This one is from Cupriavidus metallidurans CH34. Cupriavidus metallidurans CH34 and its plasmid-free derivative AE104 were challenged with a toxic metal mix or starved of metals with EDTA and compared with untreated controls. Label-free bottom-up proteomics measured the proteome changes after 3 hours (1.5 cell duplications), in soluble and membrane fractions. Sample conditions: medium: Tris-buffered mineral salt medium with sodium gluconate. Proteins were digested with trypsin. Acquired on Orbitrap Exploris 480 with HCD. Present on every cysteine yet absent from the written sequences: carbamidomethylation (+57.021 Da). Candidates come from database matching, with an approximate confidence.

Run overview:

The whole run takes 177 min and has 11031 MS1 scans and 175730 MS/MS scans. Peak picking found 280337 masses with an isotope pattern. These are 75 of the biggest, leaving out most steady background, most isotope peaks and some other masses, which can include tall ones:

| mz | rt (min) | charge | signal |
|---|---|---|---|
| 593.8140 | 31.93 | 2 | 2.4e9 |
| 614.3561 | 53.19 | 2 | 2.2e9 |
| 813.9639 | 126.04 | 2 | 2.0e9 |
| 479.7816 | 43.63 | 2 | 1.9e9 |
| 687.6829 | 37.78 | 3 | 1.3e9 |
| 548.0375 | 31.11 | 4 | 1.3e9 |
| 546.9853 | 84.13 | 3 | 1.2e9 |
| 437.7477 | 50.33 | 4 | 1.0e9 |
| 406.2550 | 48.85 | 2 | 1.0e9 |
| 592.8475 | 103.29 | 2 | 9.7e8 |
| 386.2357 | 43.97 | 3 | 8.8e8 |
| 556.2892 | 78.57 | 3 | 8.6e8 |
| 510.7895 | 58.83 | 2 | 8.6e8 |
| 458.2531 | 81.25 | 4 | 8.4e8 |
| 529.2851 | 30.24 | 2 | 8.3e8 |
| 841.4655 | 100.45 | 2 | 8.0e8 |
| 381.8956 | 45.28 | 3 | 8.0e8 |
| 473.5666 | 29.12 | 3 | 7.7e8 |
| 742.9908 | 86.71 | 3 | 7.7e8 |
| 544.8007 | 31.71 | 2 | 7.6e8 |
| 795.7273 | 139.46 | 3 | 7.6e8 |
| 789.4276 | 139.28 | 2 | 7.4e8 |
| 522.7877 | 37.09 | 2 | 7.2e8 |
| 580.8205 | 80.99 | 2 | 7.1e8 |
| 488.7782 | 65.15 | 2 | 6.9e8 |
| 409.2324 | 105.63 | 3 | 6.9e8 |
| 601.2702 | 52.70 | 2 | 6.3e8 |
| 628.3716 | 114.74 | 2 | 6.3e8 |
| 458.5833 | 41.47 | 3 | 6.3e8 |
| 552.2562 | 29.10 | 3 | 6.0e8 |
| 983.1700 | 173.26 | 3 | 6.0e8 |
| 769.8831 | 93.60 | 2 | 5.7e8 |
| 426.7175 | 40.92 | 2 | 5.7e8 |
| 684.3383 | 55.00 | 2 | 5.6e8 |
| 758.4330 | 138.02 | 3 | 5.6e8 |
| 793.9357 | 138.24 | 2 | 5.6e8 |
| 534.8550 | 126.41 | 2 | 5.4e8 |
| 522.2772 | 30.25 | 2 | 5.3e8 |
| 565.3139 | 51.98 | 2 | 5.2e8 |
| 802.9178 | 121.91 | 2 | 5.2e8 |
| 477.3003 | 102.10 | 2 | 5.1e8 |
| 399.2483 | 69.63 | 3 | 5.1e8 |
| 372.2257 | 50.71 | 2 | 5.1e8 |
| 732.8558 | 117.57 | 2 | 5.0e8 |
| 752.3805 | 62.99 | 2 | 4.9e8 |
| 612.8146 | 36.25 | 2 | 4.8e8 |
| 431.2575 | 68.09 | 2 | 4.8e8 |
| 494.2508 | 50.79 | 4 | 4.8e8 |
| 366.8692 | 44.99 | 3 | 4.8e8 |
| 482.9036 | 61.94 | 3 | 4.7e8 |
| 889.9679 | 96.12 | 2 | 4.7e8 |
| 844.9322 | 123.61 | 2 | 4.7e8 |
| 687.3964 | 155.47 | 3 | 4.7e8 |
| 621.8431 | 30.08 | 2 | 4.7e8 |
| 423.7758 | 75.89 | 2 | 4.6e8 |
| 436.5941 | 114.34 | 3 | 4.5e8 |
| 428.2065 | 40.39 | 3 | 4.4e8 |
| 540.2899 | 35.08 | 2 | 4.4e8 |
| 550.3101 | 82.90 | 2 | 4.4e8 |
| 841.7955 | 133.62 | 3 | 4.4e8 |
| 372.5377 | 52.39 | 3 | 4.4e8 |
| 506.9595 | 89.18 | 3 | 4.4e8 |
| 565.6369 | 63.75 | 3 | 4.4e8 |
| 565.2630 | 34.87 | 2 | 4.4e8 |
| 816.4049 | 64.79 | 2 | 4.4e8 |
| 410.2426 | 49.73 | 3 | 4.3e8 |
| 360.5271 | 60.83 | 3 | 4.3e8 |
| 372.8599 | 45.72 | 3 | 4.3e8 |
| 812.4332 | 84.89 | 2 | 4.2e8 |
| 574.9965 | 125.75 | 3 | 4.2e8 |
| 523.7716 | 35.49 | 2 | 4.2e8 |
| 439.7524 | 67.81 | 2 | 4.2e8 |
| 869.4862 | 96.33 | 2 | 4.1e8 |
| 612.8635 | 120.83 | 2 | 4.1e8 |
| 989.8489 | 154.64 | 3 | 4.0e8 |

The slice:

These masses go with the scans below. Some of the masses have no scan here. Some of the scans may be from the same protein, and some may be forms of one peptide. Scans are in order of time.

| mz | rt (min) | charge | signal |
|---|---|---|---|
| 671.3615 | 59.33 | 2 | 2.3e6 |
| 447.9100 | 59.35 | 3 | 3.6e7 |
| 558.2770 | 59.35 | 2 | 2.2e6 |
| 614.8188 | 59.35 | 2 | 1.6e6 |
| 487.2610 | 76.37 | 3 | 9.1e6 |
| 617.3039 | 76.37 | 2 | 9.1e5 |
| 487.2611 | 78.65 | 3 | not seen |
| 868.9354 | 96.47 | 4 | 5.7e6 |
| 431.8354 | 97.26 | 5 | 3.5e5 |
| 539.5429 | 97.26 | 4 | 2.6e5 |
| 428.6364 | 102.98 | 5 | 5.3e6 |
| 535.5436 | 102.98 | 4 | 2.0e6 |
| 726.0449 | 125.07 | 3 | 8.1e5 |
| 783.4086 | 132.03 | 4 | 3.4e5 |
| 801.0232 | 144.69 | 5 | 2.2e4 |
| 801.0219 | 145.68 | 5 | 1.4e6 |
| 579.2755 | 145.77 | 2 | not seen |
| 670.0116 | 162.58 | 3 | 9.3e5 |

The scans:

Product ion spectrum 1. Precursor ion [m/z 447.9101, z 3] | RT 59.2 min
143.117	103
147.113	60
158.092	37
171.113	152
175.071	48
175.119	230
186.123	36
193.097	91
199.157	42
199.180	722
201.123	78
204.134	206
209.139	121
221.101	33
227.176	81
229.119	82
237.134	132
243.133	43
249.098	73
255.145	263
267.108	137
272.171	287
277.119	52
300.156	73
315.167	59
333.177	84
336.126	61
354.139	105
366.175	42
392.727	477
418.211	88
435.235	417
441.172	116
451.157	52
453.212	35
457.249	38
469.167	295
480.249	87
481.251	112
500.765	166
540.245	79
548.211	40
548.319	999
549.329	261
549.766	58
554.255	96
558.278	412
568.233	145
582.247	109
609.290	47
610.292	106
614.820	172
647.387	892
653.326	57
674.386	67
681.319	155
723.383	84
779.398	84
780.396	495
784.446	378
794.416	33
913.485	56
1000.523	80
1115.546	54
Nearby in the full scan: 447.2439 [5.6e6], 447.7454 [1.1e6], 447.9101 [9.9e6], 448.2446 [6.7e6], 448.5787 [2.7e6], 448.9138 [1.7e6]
Best hit: LLDSEHVIYPR (99%)
From: Phosphoribosylglycinamide formyltransferase (purN, Q1LJC5)
Fragment assignments:
| m/z | ion |
|---|---|
| 158.092 | y1-NH3 |
| 175.119 | y1 |
| 199.180 | a2 |
| 201.123 | internal-LD-CO |
| 209.139 | internal-HV-CO |
| 227.176 | b2 |
| 229.119 | internal-LD |
| 237.134 | internal-HV |
| 249.098 | internal-EH-H2O |
| 255.145 | y2-NH3 |
| 267.108 | internal-EH |
| 272.171 | y2 |
| 354.139 | internal-SEH |
| 366.175 | internal-EHV |
| 392.727 | y6^2+ |
| 418.211 | y3-NH3 |
| 435.235 | y3 |
| 453.212 | internal-SEHV |
| 457.249 | y7^2+ |
| 469.167 | internal-DSEH |
| 500.765 | y8^2+ |
| 548.319 | y4 |
| 549.766 | y9-NH3^2+ |
| 558.278 | b5 |
| 614.820 | y10^2+ |
| 647.387 | y5 |
| 784.446 | y6 |
| 913.485 | y7 |
| 1000.523 | y8 |
| 1115.546 | y9 |
Probable co-eluting peptide: IGLEFEGK [z=2] - y1 147.113, b2 171.113, y2 204.134, y3 333.177, y4 480.249, y5 609.290, y7 779.398

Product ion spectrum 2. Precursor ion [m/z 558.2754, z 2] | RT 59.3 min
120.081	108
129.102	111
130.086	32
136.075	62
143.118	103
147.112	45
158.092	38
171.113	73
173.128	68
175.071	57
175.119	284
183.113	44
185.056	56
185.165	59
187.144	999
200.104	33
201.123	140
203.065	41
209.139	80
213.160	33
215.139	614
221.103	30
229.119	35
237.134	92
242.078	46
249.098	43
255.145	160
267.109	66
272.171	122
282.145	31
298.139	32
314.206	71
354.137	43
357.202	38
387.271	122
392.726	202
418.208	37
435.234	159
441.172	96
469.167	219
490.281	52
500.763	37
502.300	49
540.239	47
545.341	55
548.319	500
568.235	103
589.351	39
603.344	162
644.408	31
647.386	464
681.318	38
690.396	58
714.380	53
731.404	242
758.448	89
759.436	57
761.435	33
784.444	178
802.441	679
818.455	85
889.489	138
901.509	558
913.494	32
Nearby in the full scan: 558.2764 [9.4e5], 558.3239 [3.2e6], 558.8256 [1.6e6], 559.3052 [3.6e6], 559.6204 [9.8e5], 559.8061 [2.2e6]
Relative to scan 1, the neutral mass is about 226.17 Da lighter. The two peak together, so the shorter may have broken off the longer in the ion source. Shared peaks include scan 1's y2, y3, y4, y5, y6, y6^2+, y7 and y8^2+.
Best hit: DSEHVIYPR (99%)
From: Phosphoribosylglycinamide formyltransferase (purN, Q1LJC5)
Fragment assignments:
| m/z | ion |
|---|---|
| 136.075 | imm Y |
| 158.092 | y1-NH3 |
| 175.071 | a2 |
| 175.119 | y1 |
| 185.056 | b2-H2O |
| 203.065 | b2 |
| 255.145 | y2-NH3 |
| 272.171 | y2 |
| 354.137 | internal-SEH |
| 392.726 | y6^2+ |
| 418.208 | y3-NH3 |
| 435.234 | y3 |
| 441.172 | a4 |
| 469.167 | b4 |
| 500.763 | y8^2+ |
| 540.239 | a5 |
| 548.319 | y4 |
| 568.235 | b5 |
| 647.386 | y5 |
| 681.318 | b6 |
| 784.444 | y6 |
| 913.494 | y7 |

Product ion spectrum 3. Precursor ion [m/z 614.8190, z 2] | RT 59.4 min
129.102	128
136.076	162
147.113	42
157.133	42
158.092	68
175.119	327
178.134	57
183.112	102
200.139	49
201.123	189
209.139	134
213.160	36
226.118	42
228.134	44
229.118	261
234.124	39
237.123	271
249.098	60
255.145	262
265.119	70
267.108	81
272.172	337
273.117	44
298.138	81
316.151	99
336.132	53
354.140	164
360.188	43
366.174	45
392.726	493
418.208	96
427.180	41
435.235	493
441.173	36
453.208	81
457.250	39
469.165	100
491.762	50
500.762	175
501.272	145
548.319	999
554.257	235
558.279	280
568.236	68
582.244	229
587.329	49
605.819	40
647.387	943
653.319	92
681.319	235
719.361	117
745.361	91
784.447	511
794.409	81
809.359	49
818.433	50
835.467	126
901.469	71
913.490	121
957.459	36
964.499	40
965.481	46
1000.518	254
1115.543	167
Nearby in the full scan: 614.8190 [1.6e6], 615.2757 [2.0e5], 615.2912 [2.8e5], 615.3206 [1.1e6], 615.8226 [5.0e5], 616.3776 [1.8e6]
Compared with scan 1, the neutral mass is about 113.09 Da lighter. The two peak together, so the shorter may have broken off the longer in the ion source. Recurring here: that scan's y5, y6, y6^2+, y7, y7^2+, y8, y8^2+ and y9. Moved by the same mass, divided by the ion's charge: that scan's y10^2+ to 558.279 (y9^2+ here).
Best hit: LDSEHVIYPR (99%)
From: Phosphoribosylglycinamide formyltransferase (purN, Q1LJC5)
Fragment assignments:
| m/z | ion |
|---|---|
| 136.076 | imm Y |
| 158.092 | y1-NH3 |
| 175.119 | y1 |
| 201.123 | a2 |
| 213.160 | internal-VI |
| 229.118 | b2 |
| 249.098 | internal-EH-H2O |
| 255.145 | y2-NH3 |
| 267.108 | internal-EH |
| 272.172 | y2 |
| 298.138 | b3-H2O |
| 316.151 | b3 |
| 336.132 | internal-SEH-H2O |
| 354.140 | internal-SEH |
| 366.174 | internal-EHV |
| 392.726 | y6^2+ |
| 418.208 | y3-NH3 |
| 427.180 | b4-H2O |
| 435.235 | y3 |
| 453.208 | internal-SEHV |
| 457.250 | y7^2+ |
| 469.165 | internal-DSEH |
| 491.762 | y8-H2O^2+ |
| 500.762 | y8^2+ |
| 548.319 | y4 |
| 554.257 | a5 |
| 558.279 | y9^2+ |
| 582.244 | b5 |
| 605.819 | precursor-H2O^2+ |
| 647.387 | y5 |
| 681.319 | b6 |
| 784.447 | y6 |
| 794.409 | b7 |
| 913.490 | y7 |
| 957.459 | b8 |
| 1000.518 | y8 |
| 1115.543 | y9 |

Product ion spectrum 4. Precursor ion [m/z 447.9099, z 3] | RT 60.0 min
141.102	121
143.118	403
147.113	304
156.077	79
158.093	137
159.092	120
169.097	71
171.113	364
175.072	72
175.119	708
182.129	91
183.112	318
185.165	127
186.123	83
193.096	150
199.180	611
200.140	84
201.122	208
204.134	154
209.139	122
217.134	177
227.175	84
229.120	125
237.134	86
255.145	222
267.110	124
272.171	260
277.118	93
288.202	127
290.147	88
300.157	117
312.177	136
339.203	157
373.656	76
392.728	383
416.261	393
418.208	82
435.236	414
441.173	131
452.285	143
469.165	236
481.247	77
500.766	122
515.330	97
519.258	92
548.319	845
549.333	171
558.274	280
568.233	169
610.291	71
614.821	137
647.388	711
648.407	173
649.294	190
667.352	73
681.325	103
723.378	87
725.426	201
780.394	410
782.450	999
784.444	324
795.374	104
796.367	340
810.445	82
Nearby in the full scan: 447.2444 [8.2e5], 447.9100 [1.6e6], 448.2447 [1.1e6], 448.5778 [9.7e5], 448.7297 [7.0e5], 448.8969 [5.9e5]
Same precursor as scan 1. Shared peaks include that scan's y2, y3, y4, y5, y6, y6^2+, y8^2+ and y10^2+.
Best hit: LLDSEHVIYPR (99%)
From: Phosphoribosylglycinamide formyltransferase (purN, Q1LJC5)
Fragment assignments:
| m/z | ion |
|---|---|
| 158.093 | y1-NH3 |
| 175.119 | y1 |
| 199.180 | a2 |
| 227.175 | b2 |
| 255.145 | y2-NH3 |
| 272.171 | y2 |
| 392.728 | y6^2+ |
| 418.208 | y3-NH3 |
| 435.236 | y3 |
| 469.165 | internal-DSEH |
| 500.766 | y8^2+ |
| 548.319 | y4 |
| 558.274 | b5 |
| 614.821 | y10^2+ |
| 647.388 | y5 |
| 784.444 | y6 |

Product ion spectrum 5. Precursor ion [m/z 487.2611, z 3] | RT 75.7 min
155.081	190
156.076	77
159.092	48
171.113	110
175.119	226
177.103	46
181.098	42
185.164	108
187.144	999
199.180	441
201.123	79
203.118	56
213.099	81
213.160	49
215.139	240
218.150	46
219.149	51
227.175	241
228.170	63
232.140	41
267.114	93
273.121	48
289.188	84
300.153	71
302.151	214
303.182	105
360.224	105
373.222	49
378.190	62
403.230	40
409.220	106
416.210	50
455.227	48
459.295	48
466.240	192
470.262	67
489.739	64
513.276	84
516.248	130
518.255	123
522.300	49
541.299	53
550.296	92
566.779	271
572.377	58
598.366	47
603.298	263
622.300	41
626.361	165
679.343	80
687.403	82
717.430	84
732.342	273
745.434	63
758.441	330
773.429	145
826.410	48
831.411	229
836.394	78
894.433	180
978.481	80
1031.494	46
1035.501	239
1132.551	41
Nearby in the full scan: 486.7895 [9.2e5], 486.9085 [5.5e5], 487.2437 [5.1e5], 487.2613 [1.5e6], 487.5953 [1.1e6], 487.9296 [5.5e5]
Best hit: ILTPGFVEHYAGR (99%)
From: Phosphoribosylglycinamide formyltransferase (purN, Q1LJC5)
Fragment assignments:
| m/z | ion |
|---|---|
| 175.119 | y1 |
| 199.180 | a2 |
| 227.175 | b2 |
| 232.140 | y2 |
| 302.151 | y5^2+ |
| 378.190 | y10^3+ |
| 416.210 | y7^2+ |
| 466.240 | y4 |
| 489.739 | y8^2+ |
| 518.255 | y9^2+ |
| 566.779 | y10^2+ |
| 603.298 | y5 |
| 732.342 | y6 |
| 831.411 | y7 |
| 978.481 | y8 |
| 1035.501 | y9 |
| 1132.551 | y10 |
Probable co-eluting peptide: TLADLVAAAK [z=2] - b2 215.139, y2 218.150, y3 289.188, y4 360.224, y5 459.295, y6 572.377, y7 687.403, y8 758.441

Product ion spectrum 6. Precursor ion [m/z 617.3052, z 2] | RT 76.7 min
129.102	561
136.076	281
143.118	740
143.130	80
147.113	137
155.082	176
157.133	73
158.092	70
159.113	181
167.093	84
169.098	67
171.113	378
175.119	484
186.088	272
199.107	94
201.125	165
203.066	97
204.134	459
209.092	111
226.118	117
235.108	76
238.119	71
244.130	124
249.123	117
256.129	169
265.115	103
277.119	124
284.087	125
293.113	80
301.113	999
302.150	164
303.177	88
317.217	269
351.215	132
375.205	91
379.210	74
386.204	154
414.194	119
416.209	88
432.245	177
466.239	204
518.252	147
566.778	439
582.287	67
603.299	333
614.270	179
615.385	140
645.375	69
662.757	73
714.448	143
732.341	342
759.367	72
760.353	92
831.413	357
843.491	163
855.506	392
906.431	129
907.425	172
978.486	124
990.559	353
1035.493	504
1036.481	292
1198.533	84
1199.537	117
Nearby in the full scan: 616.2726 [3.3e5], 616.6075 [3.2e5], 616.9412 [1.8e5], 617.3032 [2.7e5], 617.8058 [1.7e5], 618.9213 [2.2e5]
Compared with scan 5, this peptide measures about 226.17 Da lighter. The two peak together, so the shorter may have broken off the longer in the ion source. The peaks in common include that scan's y5^2+, y6, y7, y7^2+, y8, y9, y9^2+ and y10^2+.
Best hit: TPGFVEHYAGR (99%)
From: Phosphoribosylglycinamide formyltransferase (purN, Q1LJC5)
Fragment assignments:
| m/z | ion |
|---|---|
| 136.076 | imm Y |
| 158.092 | y1-NH3 |
| 171.113 | a2 |
| 175.119 | y1 |
| 199.107 | b2 |
| 238.119 | b3-H2O |
| 256.129 | b3 |
| 302.150 | y5^2+ |
| 303.177 | y3 |
| 416.209 | y7^2+ |
| 466.239 | y4 |
| 518.252 | y9^2+ |
| 566.778 | y10^2+ |
| 603.299 | y5 |
| 732.341 | y6 |
| 831.413 | y7 |
| 978.486 | y8 |
| 1035.493 | y9 |

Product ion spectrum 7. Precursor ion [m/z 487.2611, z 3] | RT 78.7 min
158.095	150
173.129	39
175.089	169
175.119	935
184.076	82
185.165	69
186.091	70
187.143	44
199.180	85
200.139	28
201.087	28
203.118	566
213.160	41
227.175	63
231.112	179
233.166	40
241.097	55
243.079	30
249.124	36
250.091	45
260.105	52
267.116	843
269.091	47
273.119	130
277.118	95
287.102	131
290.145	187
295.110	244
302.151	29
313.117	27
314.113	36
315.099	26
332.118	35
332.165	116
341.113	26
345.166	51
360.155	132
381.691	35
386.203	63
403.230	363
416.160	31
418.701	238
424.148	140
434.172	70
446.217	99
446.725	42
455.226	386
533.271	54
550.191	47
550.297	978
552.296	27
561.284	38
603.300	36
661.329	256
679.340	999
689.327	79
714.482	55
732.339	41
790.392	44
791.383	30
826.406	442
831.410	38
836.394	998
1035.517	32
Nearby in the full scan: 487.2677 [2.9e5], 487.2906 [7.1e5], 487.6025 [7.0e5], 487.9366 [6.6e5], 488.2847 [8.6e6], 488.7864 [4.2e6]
Same precursor as scan 5, but 3 min later. Recurring here: scan 5's b2, y1, y5, y5^2+, y6 and y7.
Best hit: ILTPGFVEHYAGR (90%)
From: Phosphoribosylglycinamide formyltransferase (purN, Q1LJC5)
Fragment assignments:
| m/z | ion |
|---|---|
| 158.095 | y1-NH3 |
| 175.119 | y1 |
| 199.180 | a2 |
| 227.175 | b2 |
| 302.151 | y5^2+ |
| 603.300 | y5 |
| 732.339 | y6 |
| 831.410 | y7 |
Probable co-eluting peptide: M[+15.9949]FEFLDR [z=2] - y2 290.145, b2 295.110, y3 403.230, y4 550.297, y5 679.340, y6 826.406

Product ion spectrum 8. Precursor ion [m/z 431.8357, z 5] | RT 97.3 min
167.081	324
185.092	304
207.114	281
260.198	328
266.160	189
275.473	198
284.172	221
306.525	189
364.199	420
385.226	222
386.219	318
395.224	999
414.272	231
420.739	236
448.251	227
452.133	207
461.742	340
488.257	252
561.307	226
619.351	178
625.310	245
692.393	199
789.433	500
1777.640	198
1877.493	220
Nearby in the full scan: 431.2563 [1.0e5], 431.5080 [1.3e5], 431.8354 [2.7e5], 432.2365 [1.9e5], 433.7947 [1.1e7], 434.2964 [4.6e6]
Best hit: M[+15.9949]LNIHPSLLPSFPGLHTHK (90%)
From: Phosphoribosylglycinamide formyltransferase (purN, Q1LJC5)
Fragment assignments:
| m/z | ion |
|---|---|
| 167.081 | internal-PS-H2O |
| 185.092 | internal-PS |
| 266.160 | y2-H2O |
| 284.172 | y2 |
| 385.226 | y3 |
| 386.219 | y7-H2O^2+ |
| 395.224 | y7^2+ |
| 461.742 | b8^2+ |
| 488.257 | b4 |
| 625.310 | b5 |
| 692.393 | y6 |
| 789.433 | y7 |

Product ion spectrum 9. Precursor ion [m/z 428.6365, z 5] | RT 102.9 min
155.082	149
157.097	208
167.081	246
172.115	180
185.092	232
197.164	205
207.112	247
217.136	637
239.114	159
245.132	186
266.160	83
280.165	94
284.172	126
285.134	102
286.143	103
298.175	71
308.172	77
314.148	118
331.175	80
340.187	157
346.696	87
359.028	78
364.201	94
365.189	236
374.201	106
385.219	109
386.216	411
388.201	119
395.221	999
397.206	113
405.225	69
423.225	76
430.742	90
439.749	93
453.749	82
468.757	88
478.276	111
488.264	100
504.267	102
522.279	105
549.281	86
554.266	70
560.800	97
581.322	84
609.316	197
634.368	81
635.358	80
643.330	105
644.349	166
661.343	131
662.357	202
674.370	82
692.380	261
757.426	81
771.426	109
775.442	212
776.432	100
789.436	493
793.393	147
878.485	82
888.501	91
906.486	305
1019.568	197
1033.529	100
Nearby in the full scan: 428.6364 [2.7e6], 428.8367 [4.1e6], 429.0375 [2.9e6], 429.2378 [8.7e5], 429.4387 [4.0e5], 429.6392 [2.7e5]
Relative to scan 8, this peptide measures about 16.00 Da lighter. Shared peaks include scan 8's y2, y3, y6, y7 and y7^2+. Moved by the same mass, divided by the ion's charge: that scan's b5 to 609.316, b8^2+ to 453.749.
Best hit: MLNIHPSLLPSFPGLHTHK (99%)
From: Phosphoribosylglycinamide formyltransferase (purN, Q1LJC5)
Fragment assignments:
| m/z | ion |
|---|---|
| 155.082 | internal-PG |
| 157.097 | internal-PS-CO |
| 167.081 | internal-PS-H2O |
| 185.092 | internal-PS |
| 217.136 | a2 |
| 239.114 | internal-HT |
| 245.132 | b2 |
| 266.160 | y2-H2O |
| 280.165 | internal-PSL-H2O |
| 284.172 | y2 |
| 298.175 | internal-PSL |
| 308.172 | internal-GLH |
| 331.175 | a3 |
| 346.696 | y6^2+ |
| 374.201 | y10^3+ |
| 385.219 | y3 |
| 386.216 | y7-H2O^2+ |
| 388.201 | b7-H2O^2+ |
| 395.221 | y7^2+ |
| 397.206 | b7^2+ |
| 405.225 | internal-PGLH |
| 453.749 | b8^2+ |
| 468.757 | y8^2+ |
| 478.276 | internal-LNIH |
| 504.267 | y4-H2O |
| 522.279 | y4 |
| 560.800 | y10^2+ |
| 581.322 | a5 |
| 609.316 | b5 |
| 635.358 | y5 |
| 643.330 | internal-PGLHTH |
| 674.370 | y6-H2O |
| 692.380 | y6 |
| 771.426 | y7-H2O |
| 789.436 | y7 |
| 793.393 | b7 |
| 878.485 | a8 |
| 906.486 | b8 |
| 1019.568 | b9 |

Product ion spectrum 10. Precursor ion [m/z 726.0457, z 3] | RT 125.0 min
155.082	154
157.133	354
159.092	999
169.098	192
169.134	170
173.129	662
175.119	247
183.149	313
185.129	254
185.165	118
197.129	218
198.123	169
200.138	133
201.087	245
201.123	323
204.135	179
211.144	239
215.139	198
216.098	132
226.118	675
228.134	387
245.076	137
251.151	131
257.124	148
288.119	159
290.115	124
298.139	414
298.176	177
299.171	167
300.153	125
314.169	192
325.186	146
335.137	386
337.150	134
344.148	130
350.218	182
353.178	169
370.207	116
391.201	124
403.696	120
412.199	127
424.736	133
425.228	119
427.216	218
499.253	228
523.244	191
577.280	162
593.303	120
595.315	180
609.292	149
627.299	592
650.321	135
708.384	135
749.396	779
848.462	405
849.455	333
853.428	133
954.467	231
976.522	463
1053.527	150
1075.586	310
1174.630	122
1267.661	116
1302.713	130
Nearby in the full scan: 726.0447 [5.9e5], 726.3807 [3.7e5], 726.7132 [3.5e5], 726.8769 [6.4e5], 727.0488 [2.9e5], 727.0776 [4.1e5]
Best hit: LHVQDGVVQVVQPAEPQWF (99%)
From: Phosphoribosylglycinamide formyltransferase (purN, Q1LJC5)
Fragment assignments:
| m/z | ion |
|---|---|
| 159.092 | imm W |
| 251.151 | b2 |
| 298.139 | internal-PAE |
| 325.186 | internal-VQP |
| 350.218 | b3 |
| 412.199 | internal-PQW |
| 424.736 | b8^2+ |
| 577.280 | y4 |
| 593.303 | b5 |
| 650.321 | b6 |
| 749.396 | b7 |
| 848.462 | b8 |
| 976.522 | b9 |
| 1075.586 | b10 |
| 1302.713 | b12 |

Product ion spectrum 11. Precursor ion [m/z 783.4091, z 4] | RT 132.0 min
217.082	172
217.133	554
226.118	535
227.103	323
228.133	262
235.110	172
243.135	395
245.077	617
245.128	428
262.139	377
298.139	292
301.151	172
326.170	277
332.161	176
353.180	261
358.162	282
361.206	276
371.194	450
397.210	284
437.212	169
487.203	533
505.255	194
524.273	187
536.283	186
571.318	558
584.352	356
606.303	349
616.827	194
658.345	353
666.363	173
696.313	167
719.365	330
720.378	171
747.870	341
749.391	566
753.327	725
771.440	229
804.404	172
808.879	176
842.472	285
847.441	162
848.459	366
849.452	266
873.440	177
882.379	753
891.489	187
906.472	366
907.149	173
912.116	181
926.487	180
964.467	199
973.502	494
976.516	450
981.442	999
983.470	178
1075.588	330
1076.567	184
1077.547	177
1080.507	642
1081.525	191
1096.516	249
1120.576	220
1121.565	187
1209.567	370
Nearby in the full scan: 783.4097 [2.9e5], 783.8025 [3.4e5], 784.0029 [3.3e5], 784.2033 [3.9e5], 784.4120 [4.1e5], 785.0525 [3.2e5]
Against scan 10, the neutral mass is about 954.49 Da heavier. The peaks in common include that scan's b7, b8, b9 and b10.
Best hit: LHVQDGVVQVVQPAEPQWFMAISPQAAGK (90%)
From: Phosphoribosylglycinamide formyltransferase (purN, Q1LJC5)
Fragment assignments:
| m/z | ion |
|---|---|
| 571.318 | y6 |
| 658.345 | y7 |
| 749.391 | b7 |
| 771.440 | y8 |
| 842.472 | y9 |
| 848.459 | b8 |
| 973.502 | y10 |
| 976.516 | b9 |
| 1075.588 | b10 |
| 1120.576 | y11 |

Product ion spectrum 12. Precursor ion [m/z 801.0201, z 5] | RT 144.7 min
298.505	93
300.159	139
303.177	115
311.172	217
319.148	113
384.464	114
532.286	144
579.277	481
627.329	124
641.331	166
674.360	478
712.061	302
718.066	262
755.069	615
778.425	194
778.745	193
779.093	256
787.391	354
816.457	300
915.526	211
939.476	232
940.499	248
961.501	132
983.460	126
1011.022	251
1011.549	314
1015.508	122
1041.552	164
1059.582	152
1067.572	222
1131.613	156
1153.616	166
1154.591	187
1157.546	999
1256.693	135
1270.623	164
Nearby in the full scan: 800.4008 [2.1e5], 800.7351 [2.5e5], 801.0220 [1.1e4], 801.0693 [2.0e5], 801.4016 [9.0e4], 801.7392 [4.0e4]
Best hit: LHGATVHFVTPELDHGPIVLQAALDVLPGDTPESLADR (60%)
From: Phosphoribosylglycinamide formyltransferase (purN, Q1LJC5), if the peptide is right
Fragment assignments:
| m/z | ion |
|---|---|
| 300.159 | internal-ALD |
| 532.286 | b10^2+ |
| 579.277 | y11^2+ |
| 641.331 | b18^3+ |
| 674.360 | b19^3+ |
| 712.061 | b20^3+ |
| 778.425 | b22^3+ |
| 787.391 | y7 |
| 961.501 | b18^2+ |
| 1011.022 | b19^2+ |
| 1067.572 | b20^2+ |
| 1131.613 | b21^2+ |
| 1157.546 | y11 |
| 1270.623 | y12 |

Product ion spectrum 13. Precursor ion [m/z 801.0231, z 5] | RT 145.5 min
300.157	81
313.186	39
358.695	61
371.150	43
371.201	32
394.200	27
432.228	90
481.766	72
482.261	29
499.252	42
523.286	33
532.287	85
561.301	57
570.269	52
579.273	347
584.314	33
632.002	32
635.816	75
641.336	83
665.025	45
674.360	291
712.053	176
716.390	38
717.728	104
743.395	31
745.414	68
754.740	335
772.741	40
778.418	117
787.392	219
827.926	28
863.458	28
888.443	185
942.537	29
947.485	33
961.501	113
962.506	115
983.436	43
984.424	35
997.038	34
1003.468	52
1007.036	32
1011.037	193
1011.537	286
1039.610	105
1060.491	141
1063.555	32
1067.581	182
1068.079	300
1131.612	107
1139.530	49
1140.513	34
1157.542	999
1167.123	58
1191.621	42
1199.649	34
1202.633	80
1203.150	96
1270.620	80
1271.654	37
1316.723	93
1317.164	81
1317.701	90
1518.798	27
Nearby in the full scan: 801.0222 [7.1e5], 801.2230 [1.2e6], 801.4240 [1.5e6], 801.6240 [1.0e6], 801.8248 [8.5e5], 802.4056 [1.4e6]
Best hit: LHGATVHFVTPELDHGPIVLQAALDVLPGDTPESLADR (99%)
From: Phosphoribosylglycinamide formyltransferase (purN, Q1LJC5)
Fragment assignments:
| m/z | ion |
|---|---|
| 300.157 | internal-ALD |
| 313.186 | internal-LQA |
| 358.695 | b7^2+ |
| 394.200 | y7^2+ |
| 432.228 | b8^2+ |
| 481.766 | b9^2+ |
| 523.286 | b10-H2O^2+ |
| 532.287 | b10^2+ |
| 561.301 | y5 |
| 570.269 | y11-H2O^2+ |
| 579.273 | y11^2+ |
| 635.816 | y12^2+ |
| 641.336 | b18^3+ |
| 674.360 | b19^3+ |
| 712.053 | b20^3+ |
| 716.390 | b7 |
| 754.740 | b21^3+ |
| 778.418 | b22^3+ |
| 787.392 | y7 |
| 827.926 | b15^2+ |
| 863.458 | b8 |
| 888.443 | y8 |
| 961.501 | b18^2+ |
| 962.506 | b9 |
| 1003.468 | y9 |
| 1011.037 | b19^2+ |
| 1011.537 | b19^2+ 13C |
| 1060.491 | y10 |
| 1063.555 | b10 |
| 1067.581 | b20^2+ |
| 1068.079 | b20^2+ 13C |
| 1131.612 | b21^2+ |
| 1139.530 | y11-H2O |
| 1140.513 | y11-NH3 |
| 1157.542 | y11 |
| 1167.123 | b22^2+ |
| 1202.633 | b23^2+ |
| 1270.620 | y12 |
| 1271.654 | b12-H2O |

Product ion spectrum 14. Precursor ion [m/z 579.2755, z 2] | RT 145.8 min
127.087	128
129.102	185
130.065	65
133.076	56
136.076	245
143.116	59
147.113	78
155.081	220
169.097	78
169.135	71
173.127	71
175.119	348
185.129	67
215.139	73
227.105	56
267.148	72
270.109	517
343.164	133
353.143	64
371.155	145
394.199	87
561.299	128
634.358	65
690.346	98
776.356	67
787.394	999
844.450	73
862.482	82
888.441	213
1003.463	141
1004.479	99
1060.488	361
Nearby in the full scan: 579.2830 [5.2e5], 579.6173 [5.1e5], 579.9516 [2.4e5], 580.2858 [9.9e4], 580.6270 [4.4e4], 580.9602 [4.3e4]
Against scan 13, the neutral mass is about 2843.54 Da lighter. The peaks in common include scan 13's y5, y7, y7^2+, y8, y9 and y10.
Best hit: PGDTPESLADR (99%)
From: Phosphoribosylglycinamide formyltransferase (purN, Q1LJC5)
Fragment assignments:
| m/z | ion |
|---|---|
| 127.087 | a2 |
| 155.081 | b2 |
| 175.119 | y1 |
| 185.129 | internal-LA |
| 270.109 | b3 |
| 353.143 | b4-H2O |
| 371.155 | b4 |
| 394.199 | y7^2+ |
| 561.299 | y5 |
| 690.346 | y6 |
| 787.394 | y7 |
| 888.441 | y8 |
| 1003.463 | y9 |
| 1060.488 | y10 |

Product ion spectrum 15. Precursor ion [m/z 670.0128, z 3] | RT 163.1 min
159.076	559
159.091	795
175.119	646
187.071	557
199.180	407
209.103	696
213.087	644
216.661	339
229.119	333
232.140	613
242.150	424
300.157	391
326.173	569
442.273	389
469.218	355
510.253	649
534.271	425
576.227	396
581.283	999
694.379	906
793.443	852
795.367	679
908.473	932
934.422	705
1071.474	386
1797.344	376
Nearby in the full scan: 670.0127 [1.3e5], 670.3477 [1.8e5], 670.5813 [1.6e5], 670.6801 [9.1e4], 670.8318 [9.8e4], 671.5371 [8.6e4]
Best hit: DAIDAYQPDLIVLAGFMR (90%)
From: Phosphoribosylglycinamide formyltransferase (purN, Q1LJC5)
Fragment assignments:
| m/z | ion |
|---|---|
| 159.076 | a2 |
| 175.119 | y1 |
| 187.071 | b2 |
| 242.150 | internal-LAG |
| 300.157 | b3 |
| 326.173 | internal-PDL |
| 510.253 | y4 |
| 581.283 | y5 |
| 694.379 | y6 |
| 793.443 | y7 |

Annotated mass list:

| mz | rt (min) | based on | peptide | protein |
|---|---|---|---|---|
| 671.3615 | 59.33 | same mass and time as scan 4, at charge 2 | LLDSEHVIYPR | purN |
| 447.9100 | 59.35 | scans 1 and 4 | LLDSEHVIYPR | purN |
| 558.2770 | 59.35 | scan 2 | DSEHVIYPR | purN |
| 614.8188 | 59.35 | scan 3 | LDSEHVIYPR | purN |
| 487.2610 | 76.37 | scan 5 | ILTPGFVEHYAGR | purN |
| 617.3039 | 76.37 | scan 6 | TPGFVEHYAGR | purN |
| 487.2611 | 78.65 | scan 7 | ILTPGFVEHYAGR | purN |
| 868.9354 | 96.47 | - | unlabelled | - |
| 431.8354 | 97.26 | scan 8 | M[+15.9949]LNIHPSLLPSFPGLHTHK | purN |
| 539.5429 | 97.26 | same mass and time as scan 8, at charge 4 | M[+15.9949]LNIHPSLLPSFPGLHTHK | purN |
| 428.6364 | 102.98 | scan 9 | MLNIHPSLLPSFPGLHTHK | purN |
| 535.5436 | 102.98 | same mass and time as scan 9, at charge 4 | MLNIHPSLLPSFPGLHTHK | purN |
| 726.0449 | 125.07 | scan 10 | LHVQDGVVQVVQPAEPQWF | purN |
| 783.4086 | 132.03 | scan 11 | LHVQDGVVQVVQPAEPQWFMAISPQAAGK | purN |
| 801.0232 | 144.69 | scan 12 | LHGATVHFVTPELDHGPIVLQAALDVLPGDTPESLADR (uncertain) | purN, if the peptide is right |
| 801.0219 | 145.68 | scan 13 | LHGATVHFVTPELDHGPIVLQAALDVLPGDTPESLADR | purN |
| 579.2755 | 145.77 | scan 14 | PGDTPESLADR | purN |
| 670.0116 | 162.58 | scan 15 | DAIDAYQPDLIVLAGFMR | purN |

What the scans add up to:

- Scans 1, 2, 3, 4, 5, 6, 7, 8, 9, 10, 11, 13, 14 and 15: 11 peptides of Phosphoribosylglycinamide formyltransferase (purN, Q1LJC5). These scans cover residues 74-123, 132-180 and 190-218 of its 220 residues. Scan 12 may belong here too.